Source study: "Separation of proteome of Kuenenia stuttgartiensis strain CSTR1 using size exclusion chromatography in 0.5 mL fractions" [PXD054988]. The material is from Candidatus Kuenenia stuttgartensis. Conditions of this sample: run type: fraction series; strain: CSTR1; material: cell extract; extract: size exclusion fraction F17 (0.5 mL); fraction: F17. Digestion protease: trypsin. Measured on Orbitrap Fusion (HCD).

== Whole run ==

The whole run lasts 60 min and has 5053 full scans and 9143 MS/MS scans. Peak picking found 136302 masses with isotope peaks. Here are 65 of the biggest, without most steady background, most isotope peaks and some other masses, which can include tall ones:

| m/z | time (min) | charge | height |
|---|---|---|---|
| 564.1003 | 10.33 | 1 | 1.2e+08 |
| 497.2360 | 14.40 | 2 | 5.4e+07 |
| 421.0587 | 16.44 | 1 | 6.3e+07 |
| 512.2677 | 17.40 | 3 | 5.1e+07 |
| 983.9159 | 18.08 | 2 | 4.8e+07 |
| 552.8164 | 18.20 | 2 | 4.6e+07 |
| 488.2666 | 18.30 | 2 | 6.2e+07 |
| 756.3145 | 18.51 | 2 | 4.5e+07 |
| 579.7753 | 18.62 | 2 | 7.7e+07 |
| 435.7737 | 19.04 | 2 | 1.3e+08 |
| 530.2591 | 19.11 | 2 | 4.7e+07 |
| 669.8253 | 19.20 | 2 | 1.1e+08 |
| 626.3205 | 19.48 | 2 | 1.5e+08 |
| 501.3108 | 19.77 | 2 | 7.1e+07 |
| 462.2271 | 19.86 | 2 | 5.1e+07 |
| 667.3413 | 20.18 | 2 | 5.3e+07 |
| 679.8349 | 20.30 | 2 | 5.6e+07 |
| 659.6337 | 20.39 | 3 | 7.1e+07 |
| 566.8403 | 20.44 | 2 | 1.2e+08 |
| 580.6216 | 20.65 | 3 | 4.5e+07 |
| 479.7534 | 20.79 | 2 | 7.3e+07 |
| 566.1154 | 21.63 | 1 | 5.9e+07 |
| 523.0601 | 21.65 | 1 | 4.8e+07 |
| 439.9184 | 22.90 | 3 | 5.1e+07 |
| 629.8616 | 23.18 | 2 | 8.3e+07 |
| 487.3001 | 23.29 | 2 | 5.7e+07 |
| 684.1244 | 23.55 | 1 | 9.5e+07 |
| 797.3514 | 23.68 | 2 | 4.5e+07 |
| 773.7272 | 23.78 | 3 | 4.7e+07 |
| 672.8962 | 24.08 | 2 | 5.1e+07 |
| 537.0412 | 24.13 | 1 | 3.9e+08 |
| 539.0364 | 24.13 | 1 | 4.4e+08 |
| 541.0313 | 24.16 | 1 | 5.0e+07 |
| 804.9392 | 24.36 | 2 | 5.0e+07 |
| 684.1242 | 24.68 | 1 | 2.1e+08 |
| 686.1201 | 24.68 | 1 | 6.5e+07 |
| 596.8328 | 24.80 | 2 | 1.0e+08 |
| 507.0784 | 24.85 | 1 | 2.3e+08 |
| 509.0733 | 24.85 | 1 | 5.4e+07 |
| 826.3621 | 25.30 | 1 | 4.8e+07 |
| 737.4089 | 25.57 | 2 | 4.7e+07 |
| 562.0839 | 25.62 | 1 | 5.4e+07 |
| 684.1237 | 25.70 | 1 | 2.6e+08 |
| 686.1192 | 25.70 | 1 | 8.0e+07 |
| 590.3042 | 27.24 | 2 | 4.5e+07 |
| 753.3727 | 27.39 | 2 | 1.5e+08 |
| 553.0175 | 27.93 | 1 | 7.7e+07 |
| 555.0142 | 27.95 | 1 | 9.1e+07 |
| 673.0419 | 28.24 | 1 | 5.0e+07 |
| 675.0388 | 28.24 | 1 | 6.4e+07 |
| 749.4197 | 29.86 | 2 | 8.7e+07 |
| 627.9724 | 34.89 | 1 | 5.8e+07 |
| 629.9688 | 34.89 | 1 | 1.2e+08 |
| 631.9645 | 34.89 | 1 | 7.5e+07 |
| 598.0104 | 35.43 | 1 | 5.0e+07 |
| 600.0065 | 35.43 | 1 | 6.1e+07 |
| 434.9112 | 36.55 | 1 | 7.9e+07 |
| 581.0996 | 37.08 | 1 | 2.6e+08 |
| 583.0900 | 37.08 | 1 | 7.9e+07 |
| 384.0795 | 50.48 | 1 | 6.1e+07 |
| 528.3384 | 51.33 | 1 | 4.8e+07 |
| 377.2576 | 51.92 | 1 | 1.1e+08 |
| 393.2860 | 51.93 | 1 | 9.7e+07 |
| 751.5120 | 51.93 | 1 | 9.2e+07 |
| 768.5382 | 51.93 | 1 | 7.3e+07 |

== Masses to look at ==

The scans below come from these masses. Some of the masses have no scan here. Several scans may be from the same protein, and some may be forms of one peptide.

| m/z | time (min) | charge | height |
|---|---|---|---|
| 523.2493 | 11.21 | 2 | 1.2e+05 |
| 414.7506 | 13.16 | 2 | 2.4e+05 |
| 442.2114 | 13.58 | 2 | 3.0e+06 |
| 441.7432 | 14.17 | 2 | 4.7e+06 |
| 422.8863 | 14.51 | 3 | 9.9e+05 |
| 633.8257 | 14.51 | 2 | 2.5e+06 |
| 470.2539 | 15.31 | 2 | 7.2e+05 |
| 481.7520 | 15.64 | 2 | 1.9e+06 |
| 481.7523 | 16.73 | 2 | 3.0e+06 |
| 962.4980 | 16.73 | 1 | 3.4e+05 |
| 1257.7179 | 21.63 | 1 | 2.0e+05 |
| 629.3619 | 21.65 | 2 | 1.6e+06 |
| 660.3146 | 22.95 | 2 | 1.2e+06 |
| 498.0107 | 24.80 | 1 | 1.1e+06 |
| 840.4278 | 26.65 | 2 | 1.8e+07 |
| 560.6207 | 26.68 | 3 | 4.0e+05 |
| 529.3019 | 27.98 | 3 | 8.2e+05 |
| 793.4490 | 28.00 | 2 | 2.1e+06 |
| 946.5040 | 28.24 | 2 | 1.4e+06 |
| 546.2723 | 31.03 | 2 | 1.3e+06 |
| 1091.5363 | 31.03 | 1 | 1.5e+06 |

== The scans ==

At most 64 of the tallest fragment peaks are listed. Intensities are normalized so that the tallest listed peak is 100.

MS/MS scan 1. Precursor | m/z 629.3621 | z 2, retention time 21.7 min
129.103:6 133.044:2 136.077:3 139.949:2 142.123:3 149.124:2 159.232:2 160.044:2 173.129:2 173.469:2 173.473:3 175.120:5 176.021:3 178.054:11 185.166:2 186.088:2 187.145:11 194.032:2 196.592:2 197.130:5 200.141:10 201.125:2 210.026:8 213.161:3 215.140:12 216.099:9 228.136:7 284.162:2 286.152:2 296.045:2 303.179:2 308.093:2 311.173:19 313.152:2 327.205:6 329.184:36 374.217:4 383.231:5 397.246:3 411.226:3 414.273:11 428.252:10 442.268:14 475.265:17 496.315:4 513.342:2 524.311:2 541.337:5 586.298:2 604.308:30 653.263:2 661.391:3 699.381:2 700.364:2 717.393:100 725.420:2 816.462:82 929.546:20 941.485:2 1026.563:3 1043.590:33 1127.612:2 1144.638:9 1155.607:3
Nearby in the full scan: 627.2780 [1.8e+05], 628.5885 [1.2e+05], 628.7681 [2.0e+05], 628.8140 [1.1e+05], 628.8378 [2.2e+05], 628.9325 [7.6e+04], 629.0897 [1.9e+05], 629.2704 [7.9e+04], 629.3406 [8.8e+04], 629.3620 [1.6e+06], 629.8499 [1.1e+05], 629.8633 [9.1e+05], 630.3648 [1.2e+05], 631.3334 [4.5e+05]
Assignments:
| m/z | ion |
|---|---|
| 175.120 | y1 +R |
| 303.179 | y2 +Q |
| 374.217 | y3 +A |
| 475.265 | y4 +T |
| 604.308 | y5 +E |
| 717.393 | y6 +I |
| 816.462 | y7 +V |
| 929.546 | y8 +L |
| 1043.590 | y9 +N |
| 1144.638 | y10 +T |
| 215.140 | b2 +IT |
| 329.184 | b3 +N |
| 442.268 | b4 +L |
| 541.337 | b5 +V |
| 286.152 | y2-NH3 |
| 586.298 | y5-H2O |
| 699.381 | y6-H2O |
| 700.364 | y6-NH3 |
| 1026.563 | y9-NH3 |
| 1127.612 | y10-NH3 |
| 197.130 | b2-H2O |
| 311.173 | b3-H2O |
| 524.311 | b5-NH3 |
| 187.145 | a2 |
| 414.273 | a4 |
| 513.342 | a5 |
| 185.166 | LV-CO internal |
| 200.141 | NL-CO internal |
| 213.161 | LV internal |
| 216.099 | TN internal |
| 228.136 | NL internal |
| 327.205 | NLV internal |
| 428.252 | TNLV internal |
Ranking:
  ITNLVIETAQR, 99%
Source protein: Beta-ketoacyl-[acyl-carrier-protein] synthase III (fabH, Q1PYH3, Kuenenia stuttgartiensis)

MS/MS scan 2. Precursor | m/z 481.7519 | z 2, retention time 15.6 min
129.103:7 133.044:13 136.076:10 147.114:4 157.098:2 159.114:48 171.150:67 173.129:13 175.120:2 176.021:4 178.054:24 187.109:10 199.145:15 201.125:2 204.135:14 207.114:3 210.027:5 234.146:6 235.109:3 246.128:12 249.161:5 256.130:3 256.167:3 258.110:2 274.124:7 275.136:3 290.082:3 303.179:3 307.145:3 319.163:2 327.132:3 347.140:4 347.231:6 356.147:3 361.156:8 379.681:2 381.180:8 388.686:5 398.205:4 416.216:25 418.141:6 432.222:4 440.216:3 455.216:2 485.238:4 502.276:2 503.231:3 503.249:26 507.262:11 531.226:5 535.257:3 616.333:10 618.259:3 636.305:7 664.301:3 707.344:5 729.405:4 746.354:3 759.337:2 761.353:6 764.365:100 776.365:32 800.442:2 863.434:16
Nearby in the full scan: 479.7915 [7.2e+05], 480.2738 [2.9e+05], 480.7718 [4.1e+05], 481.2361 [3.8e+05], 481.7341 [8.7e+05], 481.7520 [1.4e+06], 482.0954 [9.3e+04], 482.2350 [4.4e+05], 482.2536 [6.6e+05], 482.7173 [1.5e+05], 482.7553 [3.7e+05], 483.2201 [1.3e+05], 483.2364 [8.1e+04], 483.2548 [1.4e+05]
Assignments:
| m/z | ion |
|---|---|
| 147.114 | y1 +K |
| 234.146 | y2 +S |
| 347.231 | y3 +L |
| 507.262 | y4 +C(+57.02) |
| 636.305 | y5 +E |
| 707.344 | y6 +A |
| 764.365 | y7 +G |
| 863.434 | y8 +V |
| 432.222 | y8²⁺ |
| 199.145 | b2 +VV |
| 256.167 | b3 +G |
| 129.103 | y1-H2O |
| 746.354 | y7-H2O |
| 171.150 | a2 |
| 258.110 | GAE internal |
| 361.156 | C(+57.02)LS internal |
| 418.141 | GAEC(+57.02) internal |
| 133.044 | imm(C(cam)) |
Ranking:
  VVGAEC(+57.02)LSK, 99%
Source protein: Beta-ketoacyl-[acyl-carrier-protein] synthase III (fabH, Q1PYH3, Kuenenia stuttgartiensis)

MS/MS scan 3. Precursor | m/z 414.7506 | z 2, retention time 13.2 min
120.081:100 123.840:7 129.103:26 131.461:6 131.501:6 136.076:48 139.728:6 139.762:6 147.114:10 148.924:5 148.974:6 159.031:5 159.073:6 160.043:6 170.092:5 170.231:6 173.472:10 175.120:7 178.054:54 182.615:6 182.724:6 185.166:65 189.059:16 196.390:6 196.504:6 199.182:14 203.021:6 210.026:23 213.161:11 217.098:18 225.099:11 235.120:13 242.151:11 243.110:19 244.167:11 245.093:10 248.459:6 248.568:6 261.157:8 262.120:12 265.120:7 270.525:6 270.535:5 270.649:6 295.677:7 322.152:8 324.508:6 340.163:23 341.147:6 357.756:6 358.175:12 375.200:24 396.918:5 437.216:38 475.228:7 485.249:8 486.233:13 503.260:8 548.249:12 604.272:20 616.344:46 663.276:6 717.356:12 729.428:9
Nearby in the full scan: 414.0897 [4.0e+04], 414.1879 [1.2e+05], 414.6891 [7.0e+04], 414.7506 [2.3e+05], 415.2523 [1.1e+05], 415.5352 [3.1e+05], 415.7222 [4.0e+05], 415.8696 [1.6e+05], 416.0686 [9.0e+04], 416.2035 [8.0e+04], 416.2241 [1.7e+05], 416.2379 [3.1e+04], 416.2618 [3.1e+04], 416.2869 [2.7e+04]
Assignments:
| m/z | ion |
|---|---|
| 147.114 | y1 +K |
| 261.157 | y2 +N |
| 375.200 | y3 +N |
| 503.260 | y4 +Q |
| 616.344 | y5 +L |
| 729.428 | y6 +I |
| 213.161 | b2 +VI |
| 129.103 | y1-H2O |
| 358.175 | y3-NH3 |
| 485.249 | y4-H2O |
| 486.233 | y4-NH3 |
| 185.166 | a2 |
Ranking:
  VILQNNK, 99%
Source protein: Beta-ketoacyl-[acyl-carrier-protein] synthase III (fabH, Q1PYH3, Kuenenia stuttgartiensis)

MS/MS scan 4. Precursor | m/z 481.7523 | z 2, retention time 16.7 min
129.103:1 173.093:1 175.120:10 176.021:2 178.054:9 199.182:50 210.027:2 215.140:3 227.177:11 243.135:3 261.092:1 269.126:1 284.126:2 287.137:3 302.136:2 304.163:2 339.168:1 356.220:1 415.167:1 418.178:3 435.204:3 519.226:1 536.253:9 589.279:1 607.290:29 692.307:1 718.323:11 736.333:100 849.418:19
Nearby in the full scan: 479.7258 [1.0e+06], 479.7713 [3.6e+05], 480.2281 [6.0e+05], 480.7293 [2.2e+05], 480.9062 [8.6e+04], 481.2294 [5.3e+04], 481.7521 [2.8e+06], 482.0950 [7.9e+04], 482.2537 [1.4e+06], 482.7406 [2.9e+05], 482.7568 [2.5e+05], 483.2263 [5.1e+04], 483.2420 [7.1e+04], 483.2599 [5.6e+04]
Assignments:
| m/z | ion |
|---|---|
| 175.120 | y1 +R |
| 304.163 | y2 +E |
| 435.204 | y3 +M |
| 536.253 | y4 +T |
| 607.290 | y5 +A |
| 736.333 | y6 +E |
| 849.418 | y7 +I |
| 227.177 | b2 +II |
| 356.220 | b3 +E |
| 287.137 | y2-NH3 |
| 418.178 | y3-NH3 |
| 519.226 | y4-NH3 |
| 589.279 | y5-H2O |
| 718.323 | y6-H2O |
| 199.182 | a2 |
| 173.093 | AT internal |
| 215.140 | IE-CO internal |
| 243.135 | IE internal |
| 261.092 | ME internal |
| 284.126 | EAT-H2O internal |
| 302.136 | EAT internal |
Ranking:
  IIEATMER, 99%
Source protein: Beta-ketoacyl-[acyl-carrier-protein] synthase III (fabH, Q1PYH3, Kuenenia stuttgartiensis)

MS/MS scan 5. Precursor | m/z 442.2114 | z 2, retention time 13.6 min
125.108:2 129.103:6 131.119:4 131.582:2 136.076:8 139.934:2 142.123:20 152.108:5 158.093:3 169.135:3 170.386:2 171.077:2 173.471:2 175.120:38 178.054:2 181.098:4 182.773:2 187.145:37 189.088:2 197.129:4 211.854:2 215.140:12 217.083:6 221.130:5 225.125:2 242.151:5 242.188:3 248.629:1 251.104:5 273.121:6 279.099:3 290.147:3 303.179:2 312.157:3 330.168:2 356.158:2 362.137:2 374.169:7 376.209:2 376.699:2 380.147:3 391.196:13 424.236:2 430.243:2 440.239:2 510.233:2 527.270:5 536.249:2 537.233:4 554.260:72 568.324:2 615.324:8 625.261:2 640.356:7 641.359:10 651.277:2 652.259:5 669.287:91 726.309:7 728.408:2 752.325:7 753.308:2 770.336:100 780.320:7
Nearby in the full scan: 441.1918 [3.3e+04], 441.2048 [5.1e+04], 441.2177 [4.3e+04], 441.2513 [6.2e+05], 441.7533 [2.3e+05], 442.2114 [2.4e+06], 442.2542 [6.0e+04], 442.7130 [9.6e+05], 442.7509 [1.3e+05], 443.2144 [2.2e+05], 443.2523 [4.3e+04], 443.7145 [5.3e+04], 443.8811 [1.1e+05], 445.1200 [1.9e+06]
Assignments:
| m/z | ion |
|---|---|
| 175.120 | y1 +R |
| 290.147 | y2 +D |
| 391.196 | y3 +T |
| 554.260 | y4 +Y |
| 669.287 | y5 +D |
| 770.336 | y6 +T |
| 215.140 | b2 +IT |
| 330.168 | b3 +D |
| 158.093 | y1-NH3 |
| 273.121 | y2-NH3 |
| 374.169 | y3-NH3 |
| 536.249 | y4-H2O |
| 537.233 | y4-NH3 |
| 651.277 | y5-H2O |
| 652.259 | y5-NH3 |
| 752.325 | y6-H2O |
| 753.308 | y6-NH3 |
| 197.129 | b2-H2O |
| 312.157 | b3-H2O |
| 187.145 | a2 |
| 189.088 | TD-CO internal |
| 217.083 | TD internal |
| 251.104 | DY-CO internal |
| 279.099 | DY internal |
| 362.137 | TDY-H2O internal |
| 380.147 | TDY internal |
| 136.076 | imm(Y) |
Ranking:
  ITDYTDR, 99%
Source protein: Beta-ketoacyl-[acyl-carrier-protein] synthase III (fabH, Q1PYH3, Kuenenia stuttgartiensis)

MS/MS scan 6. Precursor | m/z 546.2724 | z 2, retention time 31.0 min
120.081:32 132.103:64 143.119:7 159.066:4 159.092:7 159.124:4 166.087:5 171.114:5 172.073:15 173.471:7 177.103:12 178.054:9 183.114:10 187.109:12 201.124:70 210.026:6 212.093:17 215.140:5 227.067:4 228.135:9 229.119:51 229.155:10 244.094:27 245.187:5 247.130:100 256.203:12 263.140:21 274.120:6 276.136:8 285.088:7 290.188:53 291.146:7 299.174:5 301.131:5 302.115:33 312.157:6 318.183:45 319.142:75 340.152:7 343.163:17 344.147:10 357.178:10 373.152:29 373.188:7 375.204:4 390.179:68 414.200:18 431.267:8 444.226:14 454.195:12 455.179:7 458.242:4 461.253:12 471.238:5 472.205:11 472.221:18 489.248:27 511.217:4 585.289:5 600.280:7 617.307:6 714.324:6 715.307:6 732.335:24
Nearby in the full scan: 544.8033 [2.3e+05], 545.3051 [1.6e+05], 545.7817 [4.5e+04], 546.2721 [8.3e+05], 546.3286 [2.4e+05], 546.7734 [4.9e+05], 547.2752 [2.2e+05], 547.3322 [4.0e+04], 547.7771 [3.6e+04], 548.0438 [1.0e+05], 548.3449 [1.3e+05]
Assignments:
| m/z | ion |
|---|---|
| 132.103 | y1 +L |
| 247.130 | y2 +D |
| 172.073 | b2 +NG |
| 319.142 | b3 +F |
| 390.179 | b4 +A |
| 489.248 | b5 +V |
| 617.307 | b6 +Q |
| 732.335 | b7 +D |
| 229.119 | y2-H2O |
| 585.289 | y5-H2O |
| 301.131 | b3-H2O |
| 302.115 | b3-NH3 |
| 373.152 | b4-NH3 |
| 471.238 | b5-H2O |
| 472.221 | b5-NH3 |
| 600.280 | b6-NH3 |
| 714.324 | b7-H2O |
| 715.307 | b7-NH3 |
| 291.146 | a3 |
| 461.253 | a5 |
| 143.119 | AV-CO internal |
| 171.114 | AV internal |
| 228.135 | VQ internal |
| 244.094 | QD internal |
| 276.136 | GFA internal |
| 299.174 | AVQ internal |
| 318.183 | FAV internal |
| 343.163 | VQD internal |
| 344.147 | DID internal |
| 357.178 | QDI internal |
| 375.204 | GFAV internal |
| 414.200 | AVQD internal |
| 472.205 | QDID internal |
| 120.081 | imm(F) |
Ranking:
  NGFAVQDIDL, 99%
Source protein: Beta-ketoacyl-[acyl-carrier-protein] synthase III (fabH, Q1PYH3, Kuenenia stuttgartiensis)

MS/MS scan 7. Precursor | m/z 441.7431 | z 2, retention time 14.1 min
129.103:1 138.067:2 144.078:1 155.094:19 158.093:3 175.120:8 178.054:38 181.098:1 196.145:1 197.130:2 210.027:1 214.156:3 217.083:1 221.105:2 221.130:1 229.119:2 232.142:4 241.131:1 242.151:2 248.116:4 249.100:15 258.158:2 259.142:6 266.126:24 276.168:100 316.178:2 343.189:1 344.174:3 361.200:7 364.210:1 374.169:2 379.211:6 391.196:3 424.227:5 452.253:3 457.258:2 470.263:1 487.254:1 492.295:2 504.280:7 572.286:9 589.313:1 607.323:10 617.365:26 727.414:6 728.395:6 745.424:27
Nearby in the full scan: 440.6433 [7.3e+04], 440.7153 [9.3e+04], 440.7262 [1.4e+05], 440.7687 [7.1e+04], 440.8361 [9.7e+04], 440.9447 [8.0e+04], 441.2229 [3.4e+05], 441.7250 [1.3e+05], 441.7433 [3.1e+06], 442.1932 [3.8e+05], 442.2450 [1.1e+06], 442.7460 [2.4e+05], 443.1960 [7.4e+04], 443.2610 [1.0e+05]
Assignments:
| m/z | ion |
|---|---|
| 175.120 | y1 +R |
| 276.168 | y2 +T |
| 391.196 | y3 +D |
| 504.280 | y4 +L |
| 617.365 | y5 +I |
| 745.424 | y6 +Q |
| 266.126 | b2 +HQ |
| 379.211 | b3 +I |
| 492.295 | b4 +L |
| 607.323 | b5 +D |
| 158.093 | y1-NH3 |
| 258.158 | y2-H2O |
| 259.142 | y2-NH3 |
| 374.169 | y3-NH3 |
| 487.254 | y4-NH3 |
| 727.414 | y6-H2O |
| 728.395 | y6-NH3 |
| 364.210 | y6-H2O²⁺ |
| 248.116 | b2-H2O |
| 249.100 | b2-NH3 |
| 361.200 | b3-H2O |
| 589.313 | b5-H2O |
| 214.156 | QI-CO internal |
| 217.083 | DT internal |
| 229.119 | LD internal |
| 242.151 | QI internal |
| 470.263 | QILD internal |
Ranking:
  HQILDTR, 99%
Source protein: Beta-ketoacyl-[acyl-carrier-protein] synthase III (fabH, Q1PYH3, Kuenenia stuttgartiensis)

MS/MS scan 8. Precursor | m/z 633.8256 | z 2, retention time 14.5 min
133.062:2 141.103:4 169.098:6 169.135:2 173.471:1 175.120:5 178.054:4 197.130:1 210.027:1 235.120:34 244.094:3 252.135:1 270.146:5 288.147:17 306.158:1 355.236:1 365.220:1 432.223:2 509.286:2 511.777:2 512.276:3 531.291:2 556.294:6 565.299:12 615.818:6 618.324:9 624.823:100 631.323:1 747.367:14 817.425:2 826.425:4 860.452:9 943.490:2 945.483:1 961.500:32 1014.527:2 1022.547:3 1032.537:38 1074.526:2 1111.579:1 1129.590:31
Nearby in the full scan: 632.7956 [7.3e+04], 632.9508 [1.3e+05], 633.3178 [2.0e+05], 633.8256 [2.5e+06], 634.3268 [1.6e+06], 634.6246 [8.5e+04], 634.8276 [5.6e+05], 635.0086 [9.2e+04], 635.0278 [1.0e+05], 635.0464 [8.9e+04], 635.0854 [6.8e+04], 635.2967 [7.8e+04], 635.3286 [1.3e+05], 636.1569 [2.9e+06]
Assignments:
| m/z | ion |
|---|---|
| 175.120 | y1 +R |
| 432.223 | y3 +QE |
| 531.291 | y4 +V |
| 618.324 | y5 +S |
| 747.367 | y6 +E |
| 860.452 | y7 +I |
| 961.500 | y8 +T |
| 1032.537 | y9 +A |
| 1129.590 | y10 +P |
| 565.299 | y10²⁺ |
| 235.120 | b2 +HP |
| 306.158 | b3 +A |
| 943.490 | y8-H2O |
| 1014.527 | y9-H2O |
| 1111.579 | y10-H2O |
| 556.294 | y10-H2O²⁺ |
| 288.147 | b3-H2O |
| 631.323 | b6-H2O |
| 817.425 | b8-H2O |
| 945.483 | b9-H2O |
| 1074.526 | b10-H2O |
| 624.823 | prec-H2O²⁺ |
| 141.103 | PA-CO internal |
| 169.098 | PA internal |
| 252.135 | PAT-H2O internal |
| 270.146 | PAT internal |
| 512.276 | PATIE internal |
Ranking:
  HPATIESVQER, 99%
Source protein: Beta-ketoacyl-[acyl-carrier-protein] synthase III (fabH, Q1PYH3, Kuenenia stuttgartiensis)

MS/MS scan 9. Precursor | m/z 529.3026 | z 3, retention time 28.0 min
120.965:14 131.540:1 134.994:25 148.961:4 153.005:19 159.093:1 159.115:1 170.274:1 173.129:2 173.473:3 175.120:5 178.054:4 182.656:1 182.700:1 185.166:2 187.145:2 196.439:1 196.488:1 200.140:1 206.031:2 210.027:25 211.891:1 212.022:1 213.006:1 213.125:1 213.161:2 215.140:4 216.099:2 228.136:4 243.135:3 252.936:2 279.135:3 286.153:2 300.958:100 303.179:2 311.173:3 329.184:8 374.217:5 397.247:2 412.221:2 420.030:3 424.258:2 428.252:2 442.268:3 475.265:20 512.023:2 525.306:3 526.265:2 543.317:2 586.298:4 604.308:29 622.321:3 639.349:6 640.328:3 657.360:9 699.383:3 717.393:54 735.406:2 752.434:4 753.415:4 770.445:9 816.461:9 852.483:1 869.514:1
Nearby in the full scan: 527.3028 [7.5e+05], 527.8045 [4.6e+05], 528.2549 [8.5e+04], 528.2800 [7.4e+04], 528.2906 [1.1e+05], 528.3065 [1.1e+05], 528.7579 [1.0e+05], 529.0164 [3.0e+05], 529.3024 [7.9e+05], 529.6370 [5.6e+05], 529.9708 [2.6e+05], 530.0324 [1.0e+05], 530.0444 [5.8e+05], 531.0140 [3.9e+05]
Against scan 1, the neutral mass is about 328.18 Da heavier. Shared peaks include that scan's y1, y2, y3, y4, y5, y6 and y7. Moved by the same mass: that scan's b2 to 543.317 (b5 here), b3 to 657.360 (b6 here), b4 to 770.445 (b7 here), b5 to 869.514 (b8 here).
Assignments:
| m/z | ion |
|---|---|
| 175.120 | y1 +R |
| 303.179 | y2 +Q |
| 374.217 | y3 +A |
| 475.265 | y4 +T |
| 604.308 | y5 +E |
| 717.393 | y6 +I |
| 816.461 | y7 +V |
| 228.136 | b2 +IN |
| 329.184 | b3 +T |
| 442.268 | b4 +I |
| 543.317 | b5 +T |
| 657.360 | b6 +N |
| 770.445 | b7 +L |
| 869.514 | b8 +V |
| 286.153 | y2-NH3 |
| 586.298 | y5-H2O |
| 699.383 | y6-H2O |
| 311.173 | b3-H2O |
| 424.258 | b4-H2O |
| 525.306 | b5-H2O |
| 639.349 | b6-H2O |
| 640.328 | b6-NH3 |
| 752.434 | b7-H2O |
| 753.415 | b7-NH3 |
| 852.483 | b8-NH3 |
| 200.140 | a2 |
| 185.166 | LV-CO internal |
| 187.145 | TI-CO internal |
| 213.161 | LV internal |
| 215.140 | TI internal |
| 216.099 | NT internal |
| 243.135 | IE internal |
| 428.252 | TNLV internal |
Ranking:
  INTITNLVIETAQR, 99%
Source protein: Beta-ketoacyl-[acyl-carrier-protein] synthase III (fabH, Q1PYH3, Kuenenia stuttgartiensis)

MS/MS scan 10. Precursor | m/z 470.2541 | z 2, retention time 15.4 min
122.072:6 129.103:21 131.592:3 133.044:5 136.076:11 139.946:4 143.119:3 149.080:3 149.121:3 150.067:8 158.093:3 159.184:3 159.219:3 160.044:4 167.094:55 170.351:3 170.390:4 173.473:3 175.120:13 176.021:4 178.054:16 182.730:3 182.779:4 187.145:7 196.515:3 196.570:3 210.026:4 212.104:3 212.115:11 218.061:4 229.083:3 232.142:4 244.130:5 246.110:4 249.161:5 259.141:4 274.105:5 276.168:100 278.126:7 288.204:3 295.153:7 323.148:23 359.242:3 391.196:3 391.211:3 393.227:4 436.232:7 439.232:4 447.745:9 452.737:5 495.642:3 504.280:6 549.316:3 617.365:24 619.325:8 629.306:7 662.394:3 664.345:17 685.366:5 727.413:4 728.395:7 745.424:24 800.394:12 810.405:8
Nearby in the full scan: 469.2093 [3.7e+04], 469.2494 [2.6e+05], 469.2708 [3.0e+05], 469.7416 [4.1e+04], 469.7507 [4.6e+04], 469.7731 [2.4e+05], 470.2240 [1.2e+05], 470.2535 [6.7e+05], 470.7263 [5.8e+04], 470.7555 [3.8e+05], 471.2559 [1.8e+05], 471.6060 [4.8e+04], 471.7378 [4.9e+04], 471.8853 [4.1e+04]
Assignments:
| m/z | ion |
|---|---|
| 175.120 | y1 +R |
| 276.168 | y2 +T |
| 391.196 | y3 +D |
| 504.280 | y4 +L |
| 617.365 | y5 +I |
| 745.424 | y6 +Q |
| 323.148 | b2 +(+57.02)-HQ |
| 436.232 | b3 +I |
| 549.316 | b4 +L |
| 664.345 | b5 +D |
| 158.093 | y1-NH3 |
| 259.141 | y2-NH3 |
| 244.130 | y4-NH3²⁺ |
| 727.413 | y6-H2O |
| 728.395 | y6-NH3 |
| 167.094 | a1 |
| 295.153 | a2 |
Ranking:
  (+57.02)-HQILDTR, 45%
  H(+57.02)QILDTR, 45%
Source protein: Beta-ketoacyl-[acyl-carrier-protein] synthase III (fabH, Q1PYH3, Kuenenia stuttgartiensis)

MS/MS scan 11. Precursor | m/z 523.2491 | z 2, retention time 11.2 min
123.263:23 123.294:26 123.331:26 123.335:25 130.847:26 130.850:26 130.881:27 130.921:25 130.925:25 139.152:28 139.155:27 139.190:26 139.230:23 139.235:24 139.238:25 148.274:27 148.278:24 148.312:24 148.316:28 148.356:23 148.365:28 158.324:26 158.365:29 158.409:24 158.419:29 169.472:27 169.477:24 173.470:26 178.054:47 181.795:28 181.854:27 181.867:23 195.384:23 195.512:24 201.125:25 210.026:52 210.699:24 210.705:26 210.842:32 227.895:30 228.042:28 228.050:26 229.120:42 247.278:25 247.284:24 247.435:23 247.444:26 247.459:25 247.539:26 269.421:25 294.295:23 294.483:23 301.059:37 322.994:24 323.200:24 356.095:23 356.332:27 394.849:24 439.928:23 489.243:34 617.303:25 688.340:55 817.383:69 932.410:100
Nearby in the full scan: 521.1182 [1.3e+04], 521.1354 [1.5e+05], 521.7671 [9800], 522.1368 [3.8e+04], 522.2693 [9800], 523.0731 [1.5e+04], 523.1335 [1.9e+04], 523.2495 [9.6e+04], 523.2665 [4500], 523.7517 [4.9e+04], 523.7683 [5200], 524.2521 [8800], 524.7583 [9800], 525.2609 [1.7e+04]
Assignments:
| m/z | ion |
|---|---|
| 489.243 | y4 |
| 617.303 | y5 +Q |
| 688.340 | y6 +A |
| 817.383 | y7 +E |
| 932.410 | y8 +D |
| 229.120 | b2 +ID |
| 201.125 | a2 |
Ranking:
  IDEAQQEGR, 99%
Source protein: Beta-ketoacyl-[acyl-carrier-protein] synthase III (fabH, Q1PYH3, Kuenenia stuttgartiensis)

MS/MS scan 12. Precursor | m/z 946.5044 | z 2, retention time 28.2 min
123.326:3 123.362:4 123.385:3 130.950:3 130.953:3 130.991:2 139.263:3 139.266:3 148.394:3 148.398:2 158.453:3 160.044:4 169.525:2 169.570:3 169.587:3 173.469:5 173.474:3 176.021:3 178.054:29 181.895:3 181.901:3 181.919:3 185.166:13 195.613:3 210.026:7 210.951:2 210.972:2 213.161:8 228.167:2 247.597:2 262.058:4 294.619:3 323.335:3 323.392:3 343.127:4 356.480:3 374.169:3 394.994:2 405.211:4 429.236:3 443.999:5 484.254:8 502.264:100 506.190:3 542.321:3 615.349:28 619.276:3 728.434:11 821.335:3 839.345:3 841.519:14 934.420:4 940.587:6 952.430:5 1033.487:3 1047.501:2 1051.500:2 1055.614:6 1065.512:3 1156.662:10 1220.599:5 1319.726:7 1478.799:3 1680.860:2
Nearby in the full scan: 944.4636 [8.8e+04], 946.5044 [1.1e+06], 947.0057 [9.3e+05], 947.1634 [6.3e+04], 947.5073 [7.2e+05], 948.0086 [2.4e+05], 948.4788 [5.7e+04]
Assignments:
| m/z | ion |
|---|---|
| 405.211 | y5 |
| 502.264 | y6 +P |
| 615.349 | y7 +I |
| 728.434 | y8 +I |
| 841.519 | y9 +L |
| 940.587 | y10 +V |
| 1055.614 | y11 +D |
| 1156.662 | y12 +T |
| 1319.726 | y13 +Y |
| 213.161 | b2 +LV |
| 952.430 | b9 |
| 1051.500 | b10 +V |
| 484.254 | y6-H2O |
| 934.420 | b9-H2O |
| 1033.487 | b10-H2O |
| 185.166 | a2 |
| 429.236 | TDVL internal |
Ranking:
  LVSDGTYTDVLIIPGGGSK, 99%
Source protein: Beta-ketoacyl-[acyl-carrier-protein] synthase III (fabH, Q1PYH3, Kuenenia stuttgartiensis)

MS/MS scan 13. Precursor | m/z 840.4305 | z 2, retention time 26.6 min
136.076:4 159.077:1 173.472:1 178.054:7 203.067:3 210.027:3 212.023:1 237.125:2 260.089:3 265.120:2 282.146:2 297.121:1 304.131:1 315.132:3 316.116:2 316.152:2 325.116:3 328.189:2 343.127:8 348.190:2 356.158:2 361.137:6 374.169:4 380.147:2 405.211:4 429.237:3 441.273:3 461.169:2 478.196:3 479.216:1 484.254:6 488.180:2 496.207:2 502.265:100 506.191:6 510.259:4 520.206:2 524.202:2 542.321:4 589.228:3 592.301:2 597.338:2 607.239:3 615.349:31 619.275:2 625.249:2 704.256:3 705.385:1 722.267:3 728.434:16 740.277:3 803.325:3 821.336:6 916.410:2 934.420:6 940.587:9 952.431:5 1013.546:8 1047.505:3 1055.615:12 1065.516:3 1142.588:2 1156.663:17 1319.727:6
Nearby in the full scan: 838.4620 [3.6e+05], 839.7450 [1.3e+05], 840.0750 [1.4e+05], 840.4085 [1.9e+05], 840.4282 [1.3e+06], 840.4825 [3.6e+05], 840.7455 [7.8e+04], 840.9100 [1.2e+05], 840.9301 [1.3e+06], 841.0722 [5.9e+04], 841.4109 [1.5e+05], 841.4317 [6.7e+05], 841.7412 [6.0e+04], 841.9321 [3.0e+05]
Compared with scan 12, the neutral mass is about 212.15 Da lighter. Recurring here: that scan's y5, y6, y7, y8, y10, y11, y12 and y13. Moved by the same mass: that scan's b9 to 740.277 (b7 here).
Assignments:
| m/z | ion |
|---|---|
| 348.190 | y4 |
| 405.211 | y5 +G |
| 502.265 | y6 +P |
| 615.349 | y7 +I |
| 728.434 | y8 +I |
| 940.587 | y10 +VL |
| 1055.615 | y11 +D |
| 1156.663 | y12 +T |
| 1319.727 | y13 +Y |
| 203.067 | b2 +SD |
| 260.089 | b3 +G |
| 361.137 | b4 +T |
| 524.202 | b5 +Y |
| 625.249 | b6 +T |
| 740.277 | b7 +D |
| 952.431 | b9 +VL |
| 1065.516 | b10 +I |
| 484.254 | y6-H2O |
| 597.338 | y7-H2O |
| 343.127 | b4-H2O |
| 506.191 | b5-H2O |
| 607.239 | b6-H2O |
| 722.267 | b7-H2O |
| 821.336 | b8-H2O |
| 934.420 | b9-H2O |
| 1047.505 | b10-H2O |
| 496.207 | a5 |
| 159.077 | GT internal |
| 237.125 | TY-CO internal |
| 265.120 | TY internal |
| 316.152 | TDV internal |
| 328.189 | DVL internal |
| 356.158 | PGGGS internal |
| 380.147 | YTD internal |
| 429.237 | TDVL internal |
| 441.273 | DVLI internal |
| 479.216 | YTDV internal |
| 136.076 | imm(Y) |
Ranking:
  SDGTYTDVLIIPGGGSK, 99%
Source protein: Beta-ketoacyl-[acyl-carrier-protein] synthase III (fabH, Q1PYH3, Kuenenia stuttgartiensis)

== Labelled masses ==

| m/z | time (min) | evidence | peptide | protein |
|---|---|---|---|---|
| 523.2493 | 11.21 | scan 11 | IDEAQQEGR | fabH |
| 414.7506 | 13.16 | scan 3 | VILQNNK | fabH |
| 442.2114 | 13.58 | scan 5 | ITDYTDR | fabH |
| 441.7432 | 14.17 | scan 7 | HQILDTR | fabH |
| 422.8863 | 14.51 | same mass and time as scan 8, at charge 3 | HPATIESVQER | fabH |
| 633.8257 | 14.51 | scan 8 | HPATIESVQER | fabH |
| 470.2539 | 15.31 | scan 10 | (+57.02)-HQILDTR (site uncertain) | fabH |
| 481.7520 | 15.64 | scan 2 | VVGAEC(+57.02)LSK | fabH |
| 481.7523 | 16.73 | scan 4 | IIEATMER | fabH |
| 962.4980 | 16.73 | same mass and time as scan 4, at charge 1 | IIEATMER | fabH |
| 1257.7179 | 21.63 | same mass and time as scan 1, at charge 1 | ITNLVIETAQR | fabH |
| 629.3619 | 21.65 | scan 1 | ITNLVIETAQR | fabH |
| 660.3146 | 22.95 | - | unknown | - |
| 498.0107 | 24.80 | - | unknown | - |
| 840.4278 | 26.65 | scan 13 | SDGTYTDVLIIPGGGSK | fabH |
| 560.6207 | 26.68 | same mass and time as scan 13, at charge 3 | SDGTYTDVLIIPGGGSK | fabH |
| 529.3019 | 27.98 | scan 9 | INTITNLVIETAQR | fabH |
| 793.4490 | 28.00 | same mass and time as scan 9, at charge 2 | INTITNLVIETAQR | fabH |
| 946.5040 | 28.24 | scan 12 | LVSDGTYTDVLIIPGGGSK | fabH |
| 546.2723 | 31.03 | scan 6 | NGFAVQDIDL | fabH |
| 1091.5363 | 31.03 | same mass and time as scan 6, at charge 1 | NGFAVQDIDL | fabH |

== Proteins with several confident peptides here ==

- Scans 1, 2, 3, 4, 5, 6, 7, 8, 9, 10, 11, 12 and 13: 12 peptides of Beta-ketoacyl-[acyl-carrier-protein] synthase III (fabH, Q1PYH3, Kuenenia stuttgartiensis). These scans cover residues 147-162, 175-181, 184-220, 236-259, 269-276 and 303-311 of its 336 residues.